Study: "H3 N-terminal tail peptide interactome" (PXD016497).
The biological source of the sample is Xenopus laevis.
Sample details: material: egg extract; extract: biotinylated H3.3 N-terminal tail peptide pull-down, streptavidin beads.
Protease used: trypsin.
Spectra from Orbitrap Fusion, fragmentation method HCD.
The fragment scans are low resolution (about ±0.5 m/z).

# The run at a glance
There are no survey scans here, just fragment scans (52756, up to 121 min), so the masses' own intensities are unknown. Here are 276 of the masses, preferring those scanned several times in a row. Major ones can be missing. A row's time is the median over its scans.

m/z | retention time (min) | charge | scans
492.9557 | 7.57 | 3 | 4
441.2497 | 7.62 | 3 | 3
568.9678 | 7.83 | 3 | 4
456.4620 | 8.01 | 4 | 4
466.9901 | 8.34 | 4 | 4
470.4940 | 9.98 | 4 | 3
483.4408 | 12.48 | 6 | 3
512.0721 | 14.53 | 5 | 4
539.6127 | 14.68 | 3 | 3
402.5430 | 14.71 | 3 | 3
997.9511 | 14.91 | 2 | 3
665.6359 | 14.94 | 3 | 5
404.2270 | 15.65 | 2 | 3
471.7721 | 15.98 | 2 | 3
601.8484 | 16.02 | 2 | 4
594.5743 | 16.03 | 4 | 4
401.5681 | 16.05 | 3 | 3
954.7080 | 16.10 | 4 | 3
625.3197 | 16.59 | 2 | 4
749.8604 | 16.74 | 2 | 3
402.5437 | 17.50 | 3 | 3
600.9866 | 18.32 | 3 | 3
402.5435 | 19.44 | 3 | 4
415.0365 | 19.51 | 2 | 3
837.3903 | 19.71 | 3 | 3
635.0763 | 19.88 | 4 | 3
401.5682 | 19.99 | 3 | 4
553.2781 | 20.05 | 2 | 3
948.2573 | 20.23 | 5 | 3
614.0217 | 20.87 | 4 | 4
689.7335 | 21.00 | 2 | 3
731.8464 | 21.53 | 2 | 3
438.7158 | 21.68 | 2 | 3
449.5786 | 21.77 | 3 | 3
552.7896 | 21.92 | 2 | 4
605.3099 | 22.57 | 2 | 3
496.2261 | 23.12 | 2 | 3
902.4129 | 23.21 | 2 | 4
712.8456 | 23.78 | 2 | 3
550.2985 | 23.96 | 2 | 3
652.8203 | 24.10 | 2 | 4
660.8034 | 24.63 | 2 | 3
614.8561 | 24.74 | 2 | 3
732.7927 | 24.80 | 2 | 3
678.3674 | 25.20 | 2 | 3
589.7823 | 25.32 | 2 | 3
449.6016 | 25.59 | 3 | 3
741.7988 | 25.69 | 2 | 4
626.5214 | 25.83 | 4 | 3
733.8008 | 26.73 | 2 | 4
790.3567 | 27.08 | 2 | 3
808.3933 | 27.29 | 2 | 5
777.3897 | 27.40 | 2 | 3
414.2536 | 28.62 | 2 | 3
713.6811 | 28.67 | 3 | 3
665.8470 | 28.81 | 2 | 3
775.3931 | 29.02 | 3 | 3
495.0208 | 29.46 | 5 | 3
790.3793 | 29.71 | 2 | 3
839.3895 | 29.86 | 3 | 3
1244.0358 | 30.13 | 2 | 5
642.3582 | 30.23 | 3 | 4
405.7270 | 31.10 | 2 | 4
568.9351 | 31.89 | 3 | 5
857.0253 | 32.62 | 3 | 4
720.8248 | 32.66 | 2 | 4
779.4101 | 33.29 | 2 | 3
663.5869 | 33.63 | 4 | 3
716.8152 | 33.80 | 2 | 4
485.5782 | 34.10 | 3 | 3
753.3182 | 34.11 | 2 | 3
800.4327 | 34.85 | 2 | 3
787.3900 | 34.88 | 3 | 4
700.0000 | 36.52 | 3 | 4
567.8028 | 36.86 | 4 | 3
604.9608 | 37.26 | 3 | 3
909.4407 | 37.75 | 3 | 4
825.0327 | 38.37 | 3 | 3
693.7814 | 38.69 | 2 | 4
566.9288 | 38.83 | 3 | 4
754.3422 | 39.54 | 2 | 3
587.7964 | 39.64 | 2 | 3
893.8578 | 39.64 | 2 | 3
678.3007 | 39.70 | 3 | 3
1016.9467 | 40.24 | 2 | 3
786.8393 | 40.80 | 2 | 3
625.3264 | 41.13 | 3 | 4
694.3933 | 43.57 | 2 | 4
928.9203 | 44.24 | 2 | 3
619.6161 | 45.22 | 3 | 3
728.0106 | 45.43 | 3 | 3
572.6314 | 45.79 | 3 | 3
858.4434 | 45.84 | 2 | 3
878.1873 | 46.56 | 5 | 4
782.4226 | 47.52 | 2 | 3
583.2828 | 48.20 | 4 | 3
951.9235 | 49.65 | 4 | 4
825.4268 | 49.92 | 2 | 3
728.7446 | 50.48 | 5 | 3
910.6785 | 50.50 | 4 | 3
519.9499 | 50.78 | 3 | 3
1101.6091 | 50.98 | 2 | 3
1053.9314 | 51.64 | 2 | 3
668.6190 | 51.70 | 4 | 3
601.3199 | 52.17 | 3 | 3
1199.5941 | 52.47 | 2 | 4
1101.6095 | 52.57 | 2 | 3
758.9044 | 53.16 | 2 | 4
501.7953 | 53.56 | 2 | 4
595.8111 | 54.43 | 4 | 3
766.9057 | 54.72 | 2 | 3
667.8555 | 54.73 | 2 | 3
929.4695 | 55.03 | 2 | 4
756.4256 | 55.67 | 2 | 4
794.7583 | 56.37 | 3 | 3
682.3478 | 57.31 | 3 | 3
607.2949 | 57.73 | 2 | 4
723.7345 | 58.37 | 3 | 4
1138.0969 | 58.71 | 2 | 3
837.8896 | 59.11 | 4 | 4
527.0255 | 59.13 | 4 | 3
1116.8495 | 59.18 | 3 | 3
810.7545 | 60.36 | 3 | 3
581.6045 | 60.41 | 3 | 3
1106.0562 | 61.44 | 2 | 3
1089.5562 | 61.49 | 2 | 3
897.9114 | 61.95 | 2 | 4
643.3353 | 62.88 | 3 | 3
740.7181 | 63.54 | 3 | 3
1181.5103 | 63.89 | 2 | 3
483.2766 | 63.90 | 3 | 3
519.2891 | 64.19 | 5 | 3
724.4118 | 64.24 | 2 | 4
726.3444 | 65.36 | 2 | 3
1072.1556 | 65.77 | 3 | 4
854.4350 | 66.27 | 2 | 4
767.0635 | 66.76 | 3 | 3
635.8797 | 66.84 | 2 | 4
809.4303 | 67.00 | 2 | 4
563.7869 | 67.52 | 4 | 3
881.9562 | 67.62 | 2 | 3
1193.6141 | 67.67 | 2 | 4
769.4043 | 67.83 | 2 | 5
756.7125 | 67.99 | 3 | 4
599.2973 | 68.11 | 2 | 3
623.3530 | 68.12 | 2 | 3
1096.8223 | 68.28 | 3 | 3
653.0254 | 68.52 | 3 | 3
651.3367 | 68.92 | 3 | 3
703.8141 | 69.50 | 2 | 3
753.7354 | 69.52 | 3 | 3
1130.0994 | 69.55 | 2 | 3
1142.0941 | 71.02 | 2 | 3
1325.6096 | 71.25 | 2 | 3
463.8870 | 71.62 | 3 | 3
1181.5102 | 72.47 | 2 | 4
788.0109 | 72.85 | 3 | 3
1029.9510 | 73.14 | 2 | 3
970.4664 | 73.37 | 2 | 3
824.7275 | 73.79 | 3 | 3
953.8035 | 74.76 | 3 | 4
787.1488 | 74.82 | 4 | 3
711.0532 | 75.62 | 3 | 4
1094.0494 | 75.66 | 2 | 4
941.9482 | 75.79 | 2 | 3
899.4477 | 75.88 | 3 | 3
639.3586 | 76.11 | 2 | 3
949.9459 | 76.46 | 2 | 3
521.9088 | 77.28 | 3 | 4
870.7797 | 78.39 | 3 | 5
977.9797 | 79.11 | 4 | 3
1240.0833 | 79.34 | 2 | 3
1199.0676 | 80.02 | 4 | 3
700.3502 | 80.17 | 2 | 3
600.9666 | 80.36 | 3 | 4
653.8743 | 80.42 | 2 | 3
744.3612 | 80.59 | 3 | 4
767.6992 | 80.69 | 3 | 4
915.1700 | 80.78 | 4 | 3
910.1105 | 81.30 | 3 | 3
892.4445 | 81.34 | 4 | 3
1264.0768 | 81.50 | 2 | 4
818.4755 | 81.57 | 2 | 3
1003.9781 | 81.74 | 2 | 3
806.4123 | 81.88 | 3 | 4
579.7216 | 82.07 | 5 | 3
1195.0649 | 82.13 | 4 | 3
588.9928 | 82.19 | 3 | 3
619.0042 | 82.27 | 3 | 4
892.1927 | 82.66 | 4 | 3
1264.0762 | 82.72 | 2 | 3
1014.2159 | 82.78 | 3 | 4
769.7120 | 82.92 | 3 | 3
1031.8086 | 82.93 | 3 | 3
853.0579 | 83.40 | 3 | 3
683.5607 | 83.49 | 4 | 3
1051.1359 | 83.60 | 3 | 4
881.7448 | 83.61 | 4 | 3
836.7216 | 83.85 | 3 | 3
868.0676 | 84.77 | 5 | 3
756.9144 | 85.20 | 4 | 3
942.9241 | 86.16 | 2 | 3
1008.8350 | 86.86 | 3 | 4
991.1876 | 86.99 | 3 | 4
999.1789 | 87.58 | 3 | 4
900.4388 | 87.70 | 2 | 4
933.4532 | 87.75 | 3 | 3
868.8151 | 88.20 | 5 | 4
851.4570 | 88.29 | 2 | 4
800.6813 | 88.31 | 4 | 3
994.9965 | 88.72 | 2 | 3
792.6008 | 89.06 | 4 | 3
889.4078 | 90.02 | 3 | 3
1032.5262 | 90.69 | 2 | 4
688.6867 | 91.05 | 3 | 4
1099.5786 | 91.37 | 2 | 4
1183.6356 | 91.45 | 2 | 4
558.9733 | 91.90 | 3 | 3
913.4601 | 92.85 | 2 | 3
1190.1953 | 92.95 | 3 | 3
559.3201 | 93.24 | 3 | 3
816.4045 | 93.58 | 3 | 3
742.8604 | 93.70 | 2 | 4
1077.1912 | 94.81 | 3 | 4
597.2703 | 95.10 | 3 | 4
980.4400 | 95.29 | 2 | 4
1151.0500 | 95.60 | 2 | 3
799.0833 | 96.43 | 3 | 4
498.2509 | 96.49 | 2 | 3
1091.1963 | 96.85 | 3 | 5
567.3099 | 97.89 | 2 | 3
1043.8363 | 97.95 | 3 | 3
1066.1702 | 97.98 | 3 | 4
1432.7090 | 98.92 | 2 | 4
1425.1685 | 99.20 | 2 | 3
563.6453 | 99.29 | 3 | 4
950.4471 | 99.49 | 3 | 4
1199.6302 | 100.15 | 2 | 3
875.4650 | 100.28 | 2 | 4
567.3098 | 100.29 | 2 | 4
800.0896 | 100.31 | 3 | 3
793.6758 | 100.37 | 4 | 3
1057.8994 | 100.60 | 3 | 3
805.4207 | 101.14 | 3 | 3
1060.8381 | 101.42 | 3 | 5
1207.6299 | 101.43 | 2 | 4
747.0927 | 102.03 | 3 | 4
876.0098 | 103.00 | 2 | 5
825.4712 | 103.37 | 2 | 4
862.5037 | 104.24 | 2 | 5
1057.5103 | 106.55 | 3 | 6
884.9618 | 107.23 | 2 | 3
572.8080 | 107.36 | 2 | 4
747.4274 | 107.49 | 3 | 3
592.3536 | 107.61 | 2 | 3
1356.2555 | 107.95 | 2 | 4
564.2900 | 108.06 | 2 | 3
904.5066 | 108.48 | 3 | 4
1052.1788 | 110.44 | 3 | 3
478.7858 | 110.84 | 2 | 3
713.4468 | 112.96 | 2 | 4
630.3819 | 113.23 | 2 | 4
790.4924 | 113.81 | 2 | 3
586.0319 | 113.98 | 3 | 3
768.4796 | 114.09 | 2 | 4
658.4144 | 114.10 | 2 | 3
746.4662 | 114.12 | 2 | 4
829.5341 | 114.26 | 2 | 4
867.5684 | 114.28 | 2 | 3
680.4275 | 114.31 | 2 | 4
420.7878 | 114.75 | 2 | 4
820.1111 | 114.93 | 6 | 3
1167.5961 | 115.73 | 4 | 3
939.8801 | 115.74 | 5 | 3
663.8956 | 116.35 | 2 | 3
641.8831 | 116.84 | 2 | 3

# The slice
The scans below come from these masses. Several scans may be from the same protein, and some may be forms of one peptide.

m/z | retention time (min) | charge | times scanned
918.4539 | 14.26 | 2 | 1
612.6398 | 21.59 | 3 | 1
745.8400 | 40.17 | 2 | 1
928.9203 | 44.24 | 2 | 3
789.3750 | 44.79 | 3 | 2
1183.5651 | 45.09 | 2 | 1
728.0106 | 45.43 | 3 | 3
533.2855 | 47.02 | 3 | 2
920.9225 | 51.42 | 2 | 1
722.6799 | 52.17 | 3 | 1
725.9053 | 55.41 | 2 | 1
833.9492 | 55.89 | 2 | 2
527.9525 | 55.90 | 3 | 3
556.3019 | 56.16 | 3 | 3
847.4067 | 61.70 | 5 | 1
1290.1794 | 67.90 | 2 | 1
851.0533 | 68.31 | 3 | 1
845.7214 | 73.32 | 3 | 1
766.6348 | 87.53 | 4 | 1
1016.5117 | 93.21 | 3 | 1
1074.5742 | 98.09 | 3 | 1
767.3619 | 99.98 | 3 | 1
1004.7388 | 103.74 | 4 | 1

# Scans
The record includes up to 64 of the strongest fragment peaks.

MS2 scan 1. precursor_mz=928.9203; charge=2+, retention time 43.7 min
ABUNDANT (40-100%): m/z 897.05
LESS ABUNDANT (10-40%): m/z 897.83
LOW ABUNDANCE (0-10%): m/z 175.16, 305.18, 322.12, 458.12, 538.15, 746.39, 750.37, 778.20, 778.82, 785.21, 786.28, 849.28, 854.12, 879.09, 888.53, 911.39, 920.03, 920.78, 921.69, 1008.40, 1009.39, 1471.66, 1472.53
Ion assignments:
y2 322.12
y4 538.15
y6 750.37
y8 1008.40
b4 458.12
b7 849.28
p-H2O^2+ 920.03
y8 isotope 1009.39
ID: SVDRM(+15.99)EDEELVSEFR, fairly high, 90%

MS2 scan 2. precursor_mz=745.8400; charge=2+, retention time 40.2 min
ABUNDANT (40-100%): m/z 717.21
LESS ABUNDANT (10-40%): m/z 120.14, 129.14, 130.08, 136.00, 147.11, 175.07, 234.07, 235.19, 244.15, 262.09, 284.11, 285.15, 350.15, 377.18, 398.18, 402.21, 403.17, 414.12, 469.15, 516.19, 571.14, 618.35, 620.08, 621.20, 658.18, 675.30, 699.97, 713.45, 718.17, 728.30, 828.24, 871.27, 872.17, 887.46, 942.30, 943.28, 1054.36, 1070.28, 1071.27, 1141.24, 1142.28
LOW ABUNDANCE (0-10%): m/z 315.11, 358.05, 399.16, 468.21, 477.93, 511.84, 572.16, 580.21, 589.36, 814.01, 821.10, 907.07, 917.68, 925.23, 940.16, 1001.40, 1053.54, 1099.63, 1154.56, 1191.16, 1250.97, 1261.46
Ion assignments:
y1 147.11
y2 284.11
y3 398.18
y4 469.15
y5 620.08
y6 717.21
y8 887.46
y9 1001.40
b2 262.09
b3 377.18
b6 675.30
b8 871.27
y1-H2O 129.14
b2-H2O 244.15
b6-NH3 658.18
a2 234.07
imm. F 120.14
y6 isotope 718.17
b8 isotope 872.17
ID: NFDLNAVPC(+47.98)ANHK, fairly high, 85%

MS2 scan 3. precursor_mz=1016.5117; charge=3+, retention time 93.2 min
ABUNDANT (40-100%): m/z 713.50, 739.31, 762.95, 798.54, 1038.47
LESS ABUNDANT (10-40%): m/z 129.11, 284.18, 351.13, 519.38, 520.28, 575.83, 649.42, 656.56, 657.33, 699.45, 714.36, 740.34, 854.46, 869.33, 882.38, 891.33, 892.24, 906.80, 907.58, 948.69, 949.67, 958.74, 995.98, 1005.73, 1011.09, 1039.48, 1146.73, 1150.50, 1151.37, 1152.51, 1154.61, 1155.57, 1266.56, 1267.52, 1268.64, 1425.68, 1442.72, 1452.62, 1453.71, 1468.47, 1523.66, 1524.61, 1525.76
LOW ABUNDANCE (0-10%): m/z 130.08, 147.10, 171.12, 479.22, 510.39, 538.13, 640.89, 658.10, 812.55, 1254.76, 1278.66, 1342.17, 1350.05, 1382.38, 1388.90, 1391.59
Ion assignments:
y1 147.10
y3 351.13
y4 479.22
y6 739.31
y9 1038.47
y10 1152.51
y11 1266.56
y12 1452.62
y13 1523.66
y23^2+ 1382.38
b2 171.12
b3 284.18
b9^2+ 510.39
b10 1150.50
b10^2+ 575.83
b11^2+ 649.42
b12 1425.68
b12^2+ 713.50
b13 1524.61
b13^2+ 762.95
b14^2+ 798.54
b15^2+ 891.33
b16^2+ 948.69
b17^2+ 1005.73
y1-H2O 129.11
y7 or a8 854.46
b8 or b15-H2O^2+ 882.38
y6 isotope 740.34
y9 isotope 1039.48
y12 isotope 1453.71
b13 isotope 1525.76
ID: IGLAEELRHMFQVAWNNPSDPYKGFK, high, 99%

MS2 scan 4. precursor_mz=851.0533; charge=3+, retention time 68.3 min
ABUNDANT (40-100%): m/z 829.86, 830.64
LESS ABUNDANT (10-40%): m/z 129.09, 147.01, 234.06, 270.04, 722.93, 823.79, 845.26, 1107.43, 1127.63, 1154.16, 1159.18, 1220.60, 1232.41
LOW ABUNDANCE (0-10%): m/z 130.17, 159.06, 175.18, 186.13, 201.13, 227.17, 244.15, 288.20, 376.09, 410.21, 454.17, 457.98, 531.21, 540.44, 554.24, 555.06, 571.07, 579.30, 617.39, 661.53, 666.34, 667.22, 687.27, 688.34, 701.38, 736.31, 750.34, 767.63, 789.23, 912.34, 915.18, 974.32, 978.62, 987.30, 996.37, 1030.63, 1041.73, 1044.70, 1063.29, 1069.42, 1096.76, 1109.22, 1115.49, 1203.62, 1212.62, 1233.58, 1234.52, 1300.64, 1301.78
Ion assignments:
y1 147.01
y2 234.06
y11^2+ 666.34
y12^2+ 722.93
y16^2+ 974.32
b4 457.98
b9 1107.43
b9^2+ 554.24
b10 1220.60
y1-H2O 129.09
a2 159.06
y10 or y20^2+ 1232.41
p-H2O^3+ 845.26
ID: SVDRM(+15.99)EDEELVSEFRTFCQSK, fairly high, 90%

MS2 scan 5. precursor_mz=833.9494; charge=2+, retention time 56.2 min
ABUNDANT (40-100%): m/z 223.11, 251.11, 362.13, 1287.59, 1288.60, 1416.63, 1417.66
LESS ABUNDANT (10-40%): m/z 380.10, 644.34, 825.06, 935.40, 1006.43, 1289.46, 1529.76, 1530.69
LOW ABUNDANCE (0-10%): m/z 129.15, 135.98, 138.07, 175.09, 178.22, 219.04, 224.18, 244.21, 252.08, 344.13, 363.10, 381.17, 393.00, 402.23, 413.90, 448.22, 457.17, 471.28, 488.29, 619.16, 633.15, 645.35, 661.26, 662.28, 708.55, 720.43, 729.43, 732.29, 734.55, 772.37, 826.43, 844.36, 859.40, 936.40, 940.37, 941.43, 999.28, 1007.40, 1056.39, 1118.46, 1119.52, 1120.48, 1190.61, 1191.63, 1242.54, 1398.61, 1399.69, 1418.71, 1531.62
Ion assignments:
y1 175.09
y3 402.23
y5 644.34
y6 772.37
y7 935.40
y8 1006.43
y9 1119.52
y10 1190.61
y11 1287.59
y12 1416.63
y13 1529.76
b2 251.11
b3 380.10
b6 661.26
b7 732.29
y12-H2O 1398.61
y12-NH3 1399.69
b3-H2O 362.13
b10-H2O 1118.46
a2 223.11
p-H2O^2+ 825.06
imm. Y 135.98
b3-H2O isotope 363.10
b3 isotope 381.17
y5 isotope 645.35
y7 isotope 936.40
y8 isotope 1007.40
y9 isotope 1120.48
y11 isotope 1288.60
y12 isotope 1417.66
y13 isotope 1530.69
ID: HLEPALAYQLELNR, high, 99%

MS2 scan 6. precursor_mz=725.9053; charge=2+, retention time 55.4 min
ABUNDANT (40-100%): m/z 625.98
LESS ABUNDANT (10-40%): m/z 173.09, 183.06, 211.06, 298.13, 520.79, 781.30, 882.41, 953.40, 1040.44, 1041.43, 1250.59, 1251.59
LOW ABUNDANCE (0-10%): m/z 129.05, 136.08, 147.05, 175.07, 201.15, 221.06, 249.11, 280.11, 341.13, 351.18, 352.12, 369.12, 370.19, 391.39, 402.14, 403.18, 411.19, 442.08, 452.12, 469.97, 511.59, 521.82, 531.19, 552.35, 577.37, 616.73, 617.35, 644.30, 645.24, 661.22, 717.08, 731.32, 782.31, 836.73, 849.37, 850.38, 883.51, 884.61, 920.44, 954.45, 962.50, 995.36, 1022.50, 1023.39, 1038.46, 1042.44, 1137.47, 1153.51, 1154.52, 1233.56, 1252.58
Ion assignments:
y1 175.07
y3 402.14
y4 531.19
y5 644.30
y6 781.30
y7 882.41
y8 953.40
y9 1040.44
y9^2+ 520.79
y10 1153.51
y10^2+ 577.37
y11 1250.59
y11^2+ 625.98
b2 201.15
b3 298.13
b4 411.19
b9 920.44
y9-H2O 1022.50
y9-NH3 1023.39
y11-NH3 1233.56
b2-H2O 183.06
b3-H2O 280.11
a2 173.09
y5 isotope 645.24
y6 isotope 782.31
y7 isotope 883.51
y8 isotope 954.45
y9 isotope 1041.43
ID: SLPISATHLEINR, high, 99%

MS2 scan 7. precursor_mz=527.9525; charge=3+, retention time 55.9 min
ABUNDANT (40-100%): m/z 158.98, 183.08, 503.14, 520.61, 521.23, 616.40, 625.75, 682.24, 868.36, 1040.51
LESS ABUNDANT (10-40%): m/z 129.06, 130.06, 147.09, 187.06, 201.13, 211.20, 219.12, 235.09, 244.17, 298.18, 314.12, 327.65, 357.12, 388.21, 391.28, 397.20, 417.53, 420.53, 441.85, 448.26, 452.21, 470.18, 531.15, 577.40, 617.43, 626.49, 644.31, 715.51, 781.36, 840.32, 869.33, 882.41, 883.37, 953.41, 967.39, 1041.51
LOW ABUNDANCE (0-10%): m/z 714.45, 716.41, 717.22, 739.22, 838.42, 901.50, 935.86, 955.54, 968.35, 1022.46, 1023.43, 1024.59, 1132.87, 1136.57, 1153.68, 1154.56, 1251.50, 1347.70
Compared with scan 6, this peptide measures about 131.04 Da heavier. Shared peaks include that scan's y6, y7, y8, y9, y9^2+, y10, y10^2+ and y11^2+.
Ion assignments:
y4 531.15
y5 644.31
y6 781.36
y6^2+ 391.28
y7 882.41
y7^2+ 441.85
y8 953.41
y9 1040.51
y9^2+ 520.61
y10 1153.68
y10^2+ 577.40
y11^2+ 625.75
y11^3+ 417.53
y12^2+ 682.24
b2 219.12
b9^2+ 470.18
y9-H2O 1022.46
y9-NH3 1023.43
y10-NH3 1136.57
b3-H2O 314.12
y7 isotope 883.37
y9-NH3 isotope 1024.59
y9 isotope 1041.51
ID: MSLPISATHLEINR, high, 99%

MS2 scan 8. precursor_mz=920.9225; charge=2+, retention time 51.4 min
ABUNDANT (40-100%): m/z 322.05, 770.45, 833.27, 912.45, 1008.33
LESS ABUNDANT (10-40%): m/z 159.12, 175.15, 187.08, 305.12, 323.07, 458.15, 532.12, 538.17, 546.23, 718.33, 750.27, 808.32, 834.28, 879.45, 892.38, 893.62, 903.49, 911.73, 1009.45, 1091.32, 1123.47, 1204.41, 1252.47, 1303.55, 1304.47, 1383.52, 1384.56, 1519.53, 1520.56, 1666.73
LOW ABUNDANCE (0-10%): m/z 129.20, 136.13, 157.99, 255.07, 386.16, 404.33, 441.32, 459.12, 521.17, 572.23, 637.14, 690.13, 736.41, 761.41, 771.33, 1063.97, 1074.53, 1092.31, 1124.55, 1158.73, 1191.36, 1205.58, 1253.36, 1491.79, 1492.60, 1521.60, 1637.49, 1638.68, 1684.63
Relative to scan 1, the neutral mass is about 16.00 Da lighter. Shared peaks include scan 1's b4, y2, y4, y6 and y8. Shifted by that mass: that scan's b7 to 833.27.
Ion assignments:
y1 175.15
y2 322.05
y4 538.17
y5 637.14
y6 750.27
y7 879.45
y8 1008.33
y9 1123.47
y10 1252.47
y11 1383.52
y12^2+ 770.45
b2 187.08
b4 458.15
b6 718.33
b7 833.27
b9 1091.32
b9^2+ 546.23
b10 1204.41
b11 1303.55
b13 1519.53
b14 1666.73
y1-NH3 157.99
y2-NH3 305.12
y4-NH3 521.17
y12-H2O^2+ 761.41
b4-NH3 441.32
b5-NH3 572.23
a2 159.12
a6 690.13
p-H2O^2+ 911.73
b4 isotope 459.12
b7 isotope 834.28
y8 isotope 1009.45
b9 isotope 1092.31
y9 isotope 1124.55
b10 isotope 1205.58
y10 isotope 1253.36
b11 isotope 1304.47
y11 isotope 1384.56
b13 isotope 1520.56
ID: SVDRMEDEELVSEFR, high, 99%

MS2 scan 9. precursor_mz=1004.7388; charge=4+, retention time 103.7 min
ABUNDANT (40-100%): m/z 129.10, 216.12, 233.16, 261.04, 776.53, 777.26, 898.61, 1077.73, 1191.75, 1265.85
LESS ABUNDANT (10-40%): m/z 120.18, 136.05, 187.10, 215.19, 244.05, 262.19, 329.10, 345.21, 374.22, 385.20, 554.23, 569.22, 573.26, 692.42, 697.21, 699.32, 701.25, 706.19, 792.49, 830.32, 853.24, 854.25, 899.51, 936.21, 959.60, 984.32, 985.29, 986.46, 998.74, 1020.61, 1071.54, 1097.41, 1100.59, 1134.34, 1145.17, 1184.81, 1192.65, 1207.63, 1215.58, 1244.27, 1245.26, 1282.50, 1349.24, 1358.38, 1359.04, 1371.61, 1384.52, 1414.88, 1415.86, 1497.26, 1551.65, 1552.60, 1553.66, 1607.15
Ion assignments:
y5 569.22
y6 706.19
y7 853.24
y8 984.32
y9 1097.41
y11 1282.50
y12^2+ 692.42
y14 1551.65
y14^2+ 776.53
y18^2+ 998.74
y22^2+ 1244.27
y24^2+ 1358.38
y25^2+ 1414.88
y28^3+ 1071.54
b2 261.04
b3 374.22
y1-H2O 129.10
y24-H2O^2+ 1349.24
b6-NH3 701.25
a2 233.16
y2-H2O or b2-NH3 244.05
b24-NH3^2+ or b24-H2O^2+ 1359.04
imm. F 120.18
imm. Y 136.05
y8 isotope 985.29
ID: LFLTNESGYYLDISLYKEVTDPATGQIMFHSYGDK, high, 99%

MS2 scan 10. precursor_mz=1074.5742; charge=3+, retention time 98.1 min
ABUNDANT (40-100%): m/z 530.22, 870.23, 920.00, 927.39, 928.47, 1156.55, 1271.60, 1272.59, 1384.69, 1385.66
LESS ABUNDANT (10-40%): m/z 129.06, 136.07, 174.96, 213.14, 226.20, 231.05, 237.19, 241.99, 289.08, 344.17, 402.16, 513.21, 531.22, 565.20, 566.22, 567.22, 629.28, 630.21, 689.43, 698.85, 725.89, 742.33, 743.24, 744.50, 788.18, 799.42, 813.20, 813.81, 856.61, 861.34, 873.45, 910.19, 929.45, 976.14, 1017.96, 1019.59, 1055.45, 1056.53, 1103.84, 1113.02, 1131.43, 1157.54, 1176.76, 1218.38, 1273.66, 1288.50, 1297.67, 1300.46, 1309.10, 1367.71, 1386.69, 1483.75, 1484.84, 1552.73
Ion assignments:
y1 174.96
y2 289.08
y4 530.22
y5 629.28
y6 742.33
y8 927.39
y9 1055.45
y10 1156.55
y11 1271.60
y12 1384.69
y13 1483.75
y14^2+ 799.42
b5 565.20
b10 1131.43
b14^2+ 813.81
b15^2+ 870.23
b17^2+ 976.14
b21^2+ 1176.76
b23^2+ 1297.67
y4-NH3 513.21
y3 or b4 402.16
b18^3+ or b12-H2O^2+ 689.43
b15-NH3^2+ or b15-H2O^2+ 861.34
y12-NH3 or a12 1367.71
imm. Y 136.07
y4 isotope 531.22
y5 isotope 630.21
y6 isotope 743.24
y8 isotope 928.47
y9 isotope 1056.53
y10 isotope 1157.54
y11 isotope 1272.59
y12 isotope 1385.66
ID: SGEKYPKDILTYTELVLDTQGQLVQLNR, high, 99%

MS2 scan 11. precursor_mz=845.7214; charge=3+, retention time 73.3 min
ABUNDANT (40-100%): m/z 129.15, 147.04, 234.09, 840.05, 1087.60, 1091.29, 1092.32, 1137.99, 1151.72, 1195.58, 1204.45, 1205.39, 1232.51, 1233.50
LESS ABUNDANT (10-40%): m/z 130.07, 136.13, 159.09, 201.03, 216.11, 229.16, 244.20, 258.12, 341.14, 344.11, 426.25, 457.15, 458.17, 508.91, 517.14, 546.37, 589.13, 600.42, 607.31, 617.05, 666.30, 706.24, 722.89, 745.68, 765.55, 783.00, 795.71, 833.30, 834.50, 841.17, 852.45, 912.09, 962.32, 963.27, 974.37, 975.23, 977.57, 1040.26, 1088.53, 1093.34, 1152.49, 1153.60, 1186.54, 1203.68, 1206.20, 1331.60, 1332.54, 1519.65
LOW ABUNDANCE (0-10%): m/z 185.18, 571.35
Relative to scan 4, the neutral mass is about 16.00 Da lighter. Recurring here: that scan's b4, y1, y2, y11^2+, y12^2+ and y16^2+. Moved by the same mass, divided by the ion's charge: that scan's b9 to 1091.29, b9^2+ to 546.37, b10 to 1204.45.
Ion assignments:
y1 147.04
y2 234.09
y8^2+ 508.91
y10 1232.51
y10^2+ 617.05
y11 1331.60
y11^2+ 666.30
y12^2+ 722.89
y16^2+ 974.37
y18^3+ 745.68
b4 458.17
b5 589.13
b7 833.30
b8 962.32
b9 1091.29
b9^2+ 546.37
b10 1204.45
b13 1519.65
b15^2+ 912.09
b18^2+ 1087.60
b19^2+ 1151.72
y2-H2O 216.11
y3-H2O 344.11
a2 159.09
p-H2O^3+ 840.05
b8 isotope 963.27
b10 isotope 1205.39
y10 isotope 1233.50
y11 isotope 1332.54
ID: SVDRMEDEELVSEFRTFCQSK, high, 99%

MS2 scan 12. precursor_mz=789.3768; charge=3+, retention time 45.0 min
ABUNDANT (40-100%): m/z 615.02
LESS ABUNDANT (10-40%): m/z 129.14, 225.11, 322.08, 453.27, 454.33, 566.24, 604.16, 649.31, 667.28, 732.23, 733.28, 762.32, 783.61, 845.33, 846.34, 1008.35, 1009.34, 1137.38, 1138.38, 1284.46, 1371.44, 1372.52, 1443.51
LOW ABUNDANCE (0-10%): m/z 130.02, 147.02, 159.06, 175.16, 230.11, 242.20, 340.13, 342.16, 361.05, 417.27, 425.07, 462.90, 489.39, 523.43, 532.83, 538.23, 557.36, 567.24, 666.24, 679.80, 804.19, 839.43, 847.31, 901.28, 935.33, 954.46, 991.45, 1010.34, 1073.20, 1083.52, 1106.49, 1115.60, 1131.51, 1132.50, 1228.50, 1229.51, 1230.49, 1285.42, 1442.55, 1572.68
Ion assignments:
y1 175.16
y3 361.05
y5 604.16
y6 732.23
y7 845.33
y8 1008.35
y9 1137.38
y10 1284.46
y11 1371.44
y12 1442.55
b2 225.11
b3 340.13
b4 453.27
b5 566.24
b6 667.28
b8^2+ 462.90
b11 1229.51
b11^2+ 615.02
b12^2+ 679.80
y8-NH3 991.45
b3-H2O 322.08
b6-H2O 649.31
b10-H2O^2+ 532.83
a4 425.07
a5 538.23
p-H2O^3+ 783.61
b5 isotope 567.24
y6 isotope 733.28
y7 isotope 846.34
y9 isotope 1138.38
b11 isotope 1230.49
y10 isotope 1285.42
y11 isotope 1372.52
ID: HSDLITKEASFEYLQNEGER, high, 99%

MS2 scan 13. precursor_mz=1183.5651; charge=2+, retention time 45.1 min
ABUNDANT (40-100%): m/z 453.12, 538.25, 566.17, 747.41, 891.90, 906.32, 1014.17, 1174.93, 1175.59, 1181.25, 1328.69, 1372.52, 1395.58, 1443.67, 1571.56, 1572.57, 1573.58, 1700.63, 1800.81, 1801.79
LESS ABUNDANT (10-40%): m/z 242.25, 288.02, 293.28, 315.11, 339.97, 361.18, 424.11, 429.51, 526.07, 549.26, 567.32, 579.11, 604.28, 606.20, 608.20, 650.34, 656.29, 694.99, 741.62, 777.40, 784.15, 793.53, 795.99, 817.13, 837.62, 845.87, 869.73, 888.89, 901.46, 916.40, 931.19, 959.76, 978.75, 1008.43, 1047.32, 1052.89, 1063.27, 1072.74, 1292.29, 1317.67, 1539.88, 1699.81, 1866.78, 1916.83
The same neutral mass as scan 12, in a different charge state and at about the same time. The peaks in common include scan 12's b3, b4, b5, y3, y5 and y8.
Ion assignments:
y3 361.18
y5 604.28
y8 1008.43
y13 1571.56
y14 1699.81
y15 1800.81
y17^2+ 1014.17
b3 339.97
b4 453.12
b5 566.17
b8-H2O 906.32
a5 538.25
b7-H2O or y13-H2O^2+ 777.40
p-H2O^2+ 1174.93
b5 isotope 567.32
y13 isotope 1572.57
y15 isotope 1801.79
ID: HSDLITKEASFEYLQNEGER, fairly high, 90%

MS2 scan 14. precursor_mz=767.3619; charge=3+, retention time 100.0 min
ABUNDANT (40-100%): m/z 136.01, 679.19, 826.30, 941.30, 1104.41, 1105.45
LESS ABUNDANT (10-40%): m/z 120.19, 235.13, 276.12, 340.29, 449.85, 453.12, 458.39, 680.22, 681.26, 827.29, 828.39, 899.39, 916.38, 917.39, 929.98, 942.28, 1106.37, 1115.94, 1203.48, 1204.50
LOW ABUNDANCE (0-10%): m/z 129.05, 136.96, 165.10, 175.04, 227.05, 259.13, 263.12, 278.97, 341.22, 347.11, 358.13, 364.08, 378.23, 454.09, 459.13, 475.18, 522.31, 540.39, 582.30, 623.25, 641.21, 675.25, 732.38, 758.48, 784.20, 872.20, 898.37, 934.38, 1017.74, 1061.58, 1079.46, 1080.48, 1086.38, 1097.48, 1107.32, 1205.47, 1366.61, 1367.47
Ion assignments:
y1 175.04
y3 453.12
y3^2+ 227.05
y4 582.30
y5 679.19
y5^2+ 340.29
y6 826.30
y7 941.30
y8 1104.41
y9 1203.48
y10 1366.61
b2 276.12
b3 347.11
b4 475.18
b6 675.25
b7 732.38
b9 934.38
b10 1097.48
y8-H2O 1086.38
b9-H2O 916.38
b10-H2O 1079.46
b10-NH3 1080.48
b10-H2O^2+ 540.39
b9-H2O^2+ or b9-NH3^2+ 459.13
imm. Y 136.01
y7 isotope 942.28
y8 isotope 1105.45
y10 isotope 1367.47
ID: FQAQSLGTTYVYDFPEMFR, high, 99%

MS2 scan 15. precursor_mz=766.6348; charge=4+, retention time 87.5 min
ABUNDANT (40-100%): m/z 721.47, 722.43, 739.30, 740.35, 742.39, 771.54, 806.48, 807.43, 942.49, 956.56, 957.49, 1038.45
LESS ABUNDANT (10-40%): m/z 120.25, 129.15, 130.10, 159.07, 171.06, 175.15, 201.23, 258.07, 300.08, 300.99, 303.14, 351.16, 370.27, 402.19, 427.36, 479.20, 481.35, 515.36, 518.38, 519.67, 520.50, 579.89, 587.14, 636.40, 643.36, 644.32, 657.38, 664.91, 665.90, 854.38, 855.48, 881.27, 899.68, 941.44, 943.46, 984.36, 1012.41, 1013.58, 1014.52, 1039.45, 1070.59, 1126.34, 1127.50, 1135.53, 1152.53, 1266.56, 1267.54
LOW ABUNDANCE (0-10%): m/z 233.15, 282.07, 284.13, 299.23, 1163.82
Compared with scan 3, the neutral mass is about 16.00 Da heavier. Recurring here: scan 3's b2, b3, y3, y4, y6, y9, y10 and y11. Shifted by that mass, divided by the ion's charge: that scan's b11^2+ to 657.38, b14^2+ to 806.48, b15^2+ to 899.68, b16^2+ to 956.56, b17^2+ to 1013.58.
Ion assignments:
y3 351.16
y4 479.20
y6 739.30
y6^2+ 370.27
y7 854.38
y8 941.44
y9 1038.45
y9^2+ 519.67
y10 1152.53
y11 1266.56
y25^3+ 984.36
b2 171.06
b3 284.13
b11^2+ 657.38
b14^2+ 806.48
b15^2+ 899.68
b16^2+ 956.56
b17^2+ 1013.58
y1-NH3 130.10
y10-NH3 1135.53
b12^2+ or y6-H2O 721.47
imm. F 120.25
imm. W 159.07
y6 isotope 740.35
y9 isotope 1039.45
ID: IGLAEELRHM(+15.99)FQVAWNNPSDPYKGFK, high, 98%

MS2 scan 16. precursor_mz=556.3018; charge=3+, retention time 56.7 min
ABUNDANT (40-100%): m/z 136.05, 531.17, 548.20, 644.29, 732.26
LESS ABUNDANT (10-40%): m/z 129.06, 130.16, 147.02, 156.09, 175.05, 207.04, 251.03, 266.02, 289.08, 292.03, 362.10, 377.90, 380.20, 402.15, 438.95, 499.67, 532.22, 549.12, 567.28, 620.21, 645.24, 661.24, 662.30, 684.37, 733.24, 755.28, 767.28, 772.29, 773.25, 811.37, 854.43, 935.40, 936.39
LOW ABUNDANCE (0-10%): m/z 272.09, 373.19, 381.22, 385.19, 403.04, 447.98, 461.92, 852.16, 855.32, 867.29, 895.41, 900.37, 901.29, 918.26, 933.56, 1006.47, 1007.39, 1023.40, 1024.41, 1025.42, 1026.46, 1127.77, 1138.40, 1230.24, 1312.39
Same neutral mass as scan 5, at another charge. The peaks in common include scan 5's b6, b7, y1, y3, y5, y6, y7 and y8.
Ion assignments:
y1 175.05
y2 289.08
y3 402.15
y4 531.17
y4^2+ 266.02
y5 644.29
y6 772.29
y7 935.40
y8 1006.47
b2 251.03
b3 380.20
b5 548.20
b6 661.24
b7 732.26
b8 895.41
b8^2+ 447.98
b9 1023.40
y2-NH3 272.09
y3-NH3 385.19
y6-NH3 755.28
b3-H2O 362.10
imm. Y 136.05
y3 isotope 403.04
b5 isotope 549.12
y5 isotope 645.24
b6 isotope 662.30
y6 isotope 773.25
y7 isotope 936.39
y8 isotope 1007.39
b9 isotope 1024.41
ID: HLEPALAYQLELNR, high, 99%

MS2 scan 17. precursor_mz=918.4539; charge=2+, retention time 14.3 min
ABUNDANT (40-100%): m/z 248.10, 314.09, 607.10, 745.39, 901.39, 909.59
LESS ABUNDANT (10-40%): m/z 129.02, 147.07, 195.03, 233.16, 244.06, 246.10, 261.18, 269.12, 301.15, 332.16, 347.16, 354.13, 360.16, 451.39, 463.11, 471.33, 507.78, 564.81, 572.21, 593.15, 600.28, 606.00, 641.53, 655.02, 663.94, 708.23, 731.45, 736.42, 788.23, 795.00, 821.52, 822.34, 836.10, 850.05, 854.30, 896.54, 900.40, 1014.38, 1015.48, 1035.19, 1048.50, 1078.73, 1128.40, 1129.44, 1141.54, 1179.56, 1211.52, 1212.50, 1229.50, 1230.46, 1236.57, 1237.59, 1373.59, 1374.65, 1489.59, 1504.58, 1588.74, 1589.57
Ion assignments:
y1 147.07
y2 248.10
y3 347.16
y5 607.10
y6 708.23
y7 822.34
y9 1048.50
y10 1179.56
y11 1236.57
y12 1373.59
y13 1504.58
y14^2+ 821.52
y15^2+ 850.05
b2 195.03
b3 332.16
b4 463.11
b5 600.28
b7 788.23
b8 901.39
b9 1014.38
b9^2+ 507.78
b10 1128.40
b10^2+ 564.81
b11 1229.50
b12^2+ 663.94
b13 1489.59
b13^2+ 745.39
b14 1588.74
b14^2+ 795.00
y1-H2O 129.02
b3-H2O 314.09
b11-H2O 1211.52
a5 572.21
p-H2O^2+ 909.59
b9 isotope 1015.48
b10 isotope 1129.44
b11 isotope 1230.46
y11 isotope 1237.59
y12 isotope 1374.65
b14 isotope 1589.57
ID: HGHMHGMLINTPYVTK, high, 99%

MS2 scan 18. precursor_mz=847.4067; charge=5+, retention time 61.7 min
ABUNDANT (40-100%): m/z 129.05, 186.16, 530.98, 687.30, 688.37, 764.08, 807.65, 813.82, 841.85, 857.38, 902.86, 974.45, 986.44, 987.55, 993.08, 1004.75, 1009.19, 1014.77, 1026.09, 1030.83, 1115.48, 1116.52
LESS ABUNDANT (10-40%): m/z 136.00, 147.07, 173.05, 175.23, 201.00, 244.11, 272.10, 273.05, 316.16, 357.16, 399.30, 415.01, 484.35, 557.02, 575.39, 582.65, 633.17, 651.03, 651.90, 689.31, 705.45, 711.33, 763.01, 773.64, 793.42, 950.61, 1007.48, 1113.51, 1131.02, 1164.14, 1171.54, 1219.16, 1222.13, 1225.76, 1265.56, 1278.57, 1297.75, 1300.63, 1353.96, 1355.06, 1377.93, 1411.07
Ion assignments:
y6 687.30
y8 857.38
y9 986.44
y10 1115.48
y12 1300.63
y12^2+ 651.03
y14^2+ 764.08
y26^3+ 974.45
y27^3+ 1007.48
b2 201.00
b24^2+ 1353.96
b24^3+ 902.86
a2 173.05
y23-NH3^2+ or y23-H2O^2+ 1265.56
imm. Y 136.00
ID: ISSM(+15.99)NSAHCEHVEDEGESRYVLTDIIGKEEGIGVENLR isolated at M+1, fairly high, 85%

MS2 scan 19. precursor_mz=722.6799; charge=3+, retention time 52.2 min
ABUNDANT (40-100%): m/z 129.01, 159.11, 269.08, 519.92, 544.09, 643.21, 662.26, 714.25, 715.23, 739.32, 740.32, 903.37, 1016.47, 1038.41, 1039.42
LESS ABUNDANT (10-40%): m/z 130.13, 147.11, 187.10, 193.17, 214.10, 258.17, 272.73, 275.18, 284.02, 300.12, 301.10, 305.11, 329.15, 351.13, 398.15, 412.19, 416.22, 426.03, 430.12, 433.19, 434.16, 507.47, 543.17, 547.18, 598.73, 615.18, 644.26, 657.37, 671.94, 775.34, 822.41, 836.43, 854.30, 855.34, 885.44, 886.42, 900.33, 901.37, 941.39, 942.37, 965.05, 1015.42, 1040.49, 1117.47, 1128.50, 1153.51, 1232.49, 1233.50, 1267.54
Against scan 3, this peptide measures about 881.50 Da lighter. Shared peaks include scan 3's y1, y3, y6 and y9. Shifted by that mass, divided by the ion's charge: scan 3's b10 to 269.08 (b2 here), b12 to 544.09 (b4 here), b12^2+ to 272.73 (b4^2+ here), b13 to 643.21 (b5 here).
Ion assignments:
y1 147.11
y3 351.13
y6 739.32
y7 854.30
y8 941.39
y9 1038.41
y9^2+ 519.92
y17^2+ 1015.42
b2 269.08
b3 416.22
b4 544.09
b4^2+ 272.73
b5 643.21
b7 900.33
b9 1128.50
y1-H2O 129.01
b3-H2O 398.15
a5 615.18
b6 or b12^2+ 714.25
imm. W 159.11
b5 isotope 644.26
y6 isotope 740.32
b7 isotope 901.37
y8 isotope 942.37
ID: HMFQVAWNNPSDPYKGFK, high, 99%

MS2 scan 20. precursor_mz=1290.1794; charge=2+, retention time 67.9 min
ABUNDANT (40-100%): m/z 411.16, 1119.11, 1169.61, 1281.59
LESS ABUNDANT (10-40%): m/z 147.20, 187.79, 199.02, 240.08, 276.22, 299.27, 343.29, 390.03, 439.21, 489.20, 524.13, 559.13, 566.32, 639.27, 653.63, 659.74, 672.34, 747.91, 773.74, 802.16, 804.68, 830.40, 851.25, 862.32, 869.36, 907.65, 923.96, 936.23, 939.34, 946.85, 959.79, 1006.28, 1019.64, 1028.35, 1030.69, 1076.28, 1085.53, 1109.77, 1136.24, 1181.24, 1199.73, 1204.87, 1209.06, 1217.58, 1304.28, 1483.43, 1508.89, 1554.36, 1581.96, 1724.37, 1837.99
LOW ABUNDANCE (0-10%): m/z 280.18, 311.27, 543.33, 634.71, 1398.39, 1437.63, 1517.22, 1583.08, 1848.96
Ion assignments:
y1 147.20
y3 411.16
y4 524.13
y5 639.27
y17^2+ 1006.28
y19^2+ 1119.11
y20^2+ 1169.61
b3 343.29
b15^2+ 862.32
b18^2+ 1028.35
ID: LKTPEYPNGREIIVICNDITYK, fairly high, 90%

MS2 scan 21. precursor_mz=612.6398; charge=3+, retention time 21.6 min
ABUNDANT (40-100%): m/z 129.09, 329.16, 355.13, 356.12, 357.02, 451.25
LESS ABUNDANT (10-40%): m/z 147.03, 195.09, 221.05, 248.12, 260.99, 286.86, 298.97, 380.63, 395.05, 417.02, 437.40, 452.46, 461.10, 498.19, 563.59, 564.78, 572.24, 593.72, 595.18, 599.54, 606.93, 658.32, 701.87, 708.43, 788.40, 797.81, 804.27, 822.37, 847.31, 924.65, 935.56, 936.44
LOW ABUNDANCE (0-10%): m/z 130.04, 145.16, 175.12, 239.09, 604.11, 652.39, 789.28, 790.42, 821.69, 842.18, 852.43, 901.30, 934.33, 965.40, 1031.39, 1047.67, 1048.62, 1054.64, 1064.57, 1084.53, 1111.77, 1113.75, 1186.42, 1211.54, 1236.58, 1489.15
Same neutral mass as scan 17, at another charge, but 7 min later. Recurring here: scan 17's b8, b10^2+, y1, y2, y6, y7, y11 and y14^2+.
Ion assignments:
y1 147.03
y2 248.12
y6 708.43
y6^2+ 355.13
y7 822.37
y8 935.56
y11 1236.58
y14^2+ 821.69
b2 195.09
b6^2+ 329.16
b7 788.40
b7^2+ 395.05
b8 901.30
b8^2+ 451.25
b10^2+ 564.78
y1-H2O 129.09
y7-H2O 804.27
y9-NH3 1031.39
b11-H2O 1211.54
a5 572.24
p-H2O^3+ 606.93
y8 isotope 936.44
ID: HGHMHGMLINTPYVTK, high, 99%

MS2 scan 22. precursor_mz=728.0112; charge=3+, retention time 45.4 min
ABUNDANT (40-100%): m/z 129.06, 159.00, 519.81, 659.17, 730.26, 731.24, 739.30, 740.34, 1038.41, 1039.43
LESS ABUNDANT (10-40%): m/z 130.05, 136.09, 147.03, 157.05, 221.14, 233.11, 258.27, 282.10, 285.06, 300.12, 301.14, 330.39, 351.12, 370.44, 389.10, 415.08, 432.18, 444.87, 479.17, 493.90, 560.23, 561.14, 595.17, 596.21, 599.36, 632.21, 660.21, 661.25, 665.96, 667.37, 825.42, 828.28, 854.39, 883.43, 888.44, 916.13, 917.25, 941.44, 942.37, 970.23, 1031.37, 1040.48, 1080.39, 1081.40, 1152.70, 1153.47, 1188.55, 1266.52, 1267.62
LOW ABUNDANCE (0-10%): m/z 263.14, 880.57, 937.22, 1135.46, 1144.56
Compared with scan 19, this peptide measures about 15.99 Da heavier. Recurring here: that scan's y1, y3, y6, y7, y8, y9 and y9^2+. Moved by the same mass: scan 19's b2 to 285.06, b3 to 432.18, b4 to 560.23, b5 to 659.17, b9 to 1144.56.
Ion assignments:
y1 147.03
y3 351.12
y4 479.17
y6 739.30
y7 854.39
y8 941.44
y9 1038.41
y9^2+ 519.81
y11 1266.52
b2 285.06
b3 432.18
b4 560.23
b5 659.17
b6 730.26
b9 1144.56
y1-H2O 129.06
y10-NH3 1135.46
imm. Y 136.09
imm. W 159.00
b6 isotope 731.24
y6 isotope 740.34
ID: HM(+15.99)FQVAWNNPSDPYKGFK, high, 99%

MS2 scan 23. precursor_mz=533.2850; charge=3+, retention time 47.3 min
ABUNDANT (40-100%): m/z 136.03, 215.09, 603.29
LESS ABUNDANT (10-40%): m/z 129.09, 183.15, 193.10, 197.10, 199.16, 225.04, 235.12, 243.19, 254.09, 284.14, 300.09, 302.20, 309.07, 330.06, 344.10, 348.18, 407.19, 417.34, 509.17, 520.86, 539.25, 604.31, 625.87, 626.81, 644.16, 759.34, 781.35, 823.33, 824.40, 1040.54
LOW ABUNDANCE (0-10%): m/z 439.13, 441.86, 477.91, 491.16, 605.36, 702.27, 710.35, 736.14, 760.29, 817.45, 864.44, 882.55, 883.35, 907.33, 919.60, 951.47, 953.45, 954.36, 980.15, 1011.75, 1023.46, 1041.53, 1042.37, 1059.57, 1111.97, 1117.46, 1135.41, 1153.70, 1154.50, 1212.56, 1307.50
Relative to scan 7, the neutral mass is about 16.00 Da heavier. The peaks in common include scan 7's y6, y7, y7^2+, y8, y9, y9^2+, y10 and y11^2+. Moved by the same mass: scan 7's b2 to 235.12.
Ion assignments:
y5 644.16
y6 781.35
y7 882.55
y7^2+ 441.86
y8 953.45
y9 1040.54
y9^2+ 520.86
y10 1153.70
y11^2+ 625.87
b2 235.12
b3 348.18
b8 817.45
y7-H2O 864.44
y9-NH3 1023.46
b3-H2O 330.06
y9 isotope 1041.53
y10 isotope 1154.50
ID: M(+15.99)SLPISATHLEINR, high, 99%

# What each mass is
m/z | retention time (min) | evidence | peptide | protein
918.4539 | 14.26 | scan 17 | HGHMHGMLINTPYVTK | acetyl-CoA carboxylase (A0A1L8HZX3)
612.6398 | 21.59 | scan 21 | HGHMHGMLINTPYVTK | acetyl-CoA carboxylase (A0A1L8HZX3)
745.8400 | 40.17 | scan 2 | NFDLNAVPC(+47.98)ANHK | acetyl-CoA carboxylase (A0A1L8HZX3)
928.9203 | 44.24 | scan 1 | SVDRM(+15.99)EDEELVSEFR | acetyl-CoA carboxylase (A0A1L8HZX3)
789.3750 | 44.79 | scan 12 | HSDLITKEASFEYLQNEGER | acetyl-CoA carboxylase (A0A1L8HZX3)
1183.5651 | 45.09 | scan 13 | HSDLITKEASFEYLQNEGER | acetyl-CoA carboxylase (A0A1L8HZX3)
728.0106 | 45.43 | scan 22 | HM(+15.99)FQVAWNNPSDPYKGFK | acetyl-CoA carboxylase (A0A1L8HZX3)
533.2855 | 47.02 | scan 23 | M(+15.99)SLPISATHLEINR | acetyl-CoA carboxylase (A0A1L8HZX3)
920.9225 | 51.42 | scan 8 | SVDRMEDEELVSEFR | acetyl-CoA carboxylase (A0A1L8HZX3)
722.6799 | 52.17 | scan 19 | HMFQVAWNNPSDPYKGFK | acetyl-CoA carboxylase (A0A1L8HZX3)
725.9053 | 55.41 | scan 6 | SLPISATHLEINR | acetyl-CoA carboxylase (A0A1L8HZX3)
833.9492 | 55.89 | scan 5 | HLEPALAYQLELNR | acetyl-CoA carboxylase (A0A1L8HZX3)
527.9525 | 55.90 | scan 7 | MSLPISATHLEINR | acetyl-CoA carboxylase (A0A1L8HZX3)
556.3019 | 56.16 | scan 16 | HLEPALAYQLELNR | acetyl-CoA carboxylase (A0A1L8HZX3)
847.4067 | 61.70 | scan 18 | ISSM(+15.99)NSAHCEHVEDEGESRYVLTDIIGKEEGIGVENLR isolated at M+1 | acetyl-CoA carboxylase (A0A1L8HZX3)
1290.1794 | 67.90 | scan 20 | LKTPEYPNGREIIVICNDITYK | acetyl-CoA carboxylase (A0A1L8HZX3)
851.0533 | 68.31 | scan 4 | SVDRM(+15.99)EDEELVSEFRTFCQSK | acetyl-CoA carboxylase (A0A1L8HZX3)
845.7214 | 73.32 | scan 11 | SVDRMEDEELVSEFRTFCQSK | acetyl-CoA carboxylase (A0A1L8HZX3)
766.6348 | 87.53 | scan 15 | IGLAEELRHM(+15.99)FQVAWNNPSDPYKGFK | acetyl-CoA carboxylase (A0A1L8HZX3)
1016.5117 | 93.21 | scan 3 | IGLAEELRHMFQVAWNNPSDPYKGFK | acetyl-CoA carboxylase (A0A1L8HZX3)
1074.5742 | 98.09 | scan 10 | SGEKYPKDILTYTELVLDTQGQLVQLNR | acetyl-CoA carboxylase (A0A1L8HZX3)
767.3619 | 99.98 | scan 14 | FQAQSLGTTYVYDFPEMFR | acetyl-CoA carboxylase (A0A1L8HZX3)
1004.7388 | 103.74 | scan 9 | LFLTNESGYYLDISLYKEVTDPATGQIMFHSYGDK | acetyl-CoA carboxylase (A0A1L8HZX3)

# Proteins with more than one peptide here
- Scans 1, 2, 3, 4, 5, 6, 7, 8, 9, 10, 11, 12, 13, 14, 15, 16, 17, 18, 19, 20, 21, 22 and 23: 15 peptides of acetyl-CoA carboxylase (LOC108715603, A0A1L8HZX3). These scans cover residues 1303-1316, 1397-1417, 1459-1472, 1475-1487, 1516-1535, 1617-1667, 1675-1693, 1702-1729, 1745-1766, 1803-1828 and 1840-1877 of its 2426 residues.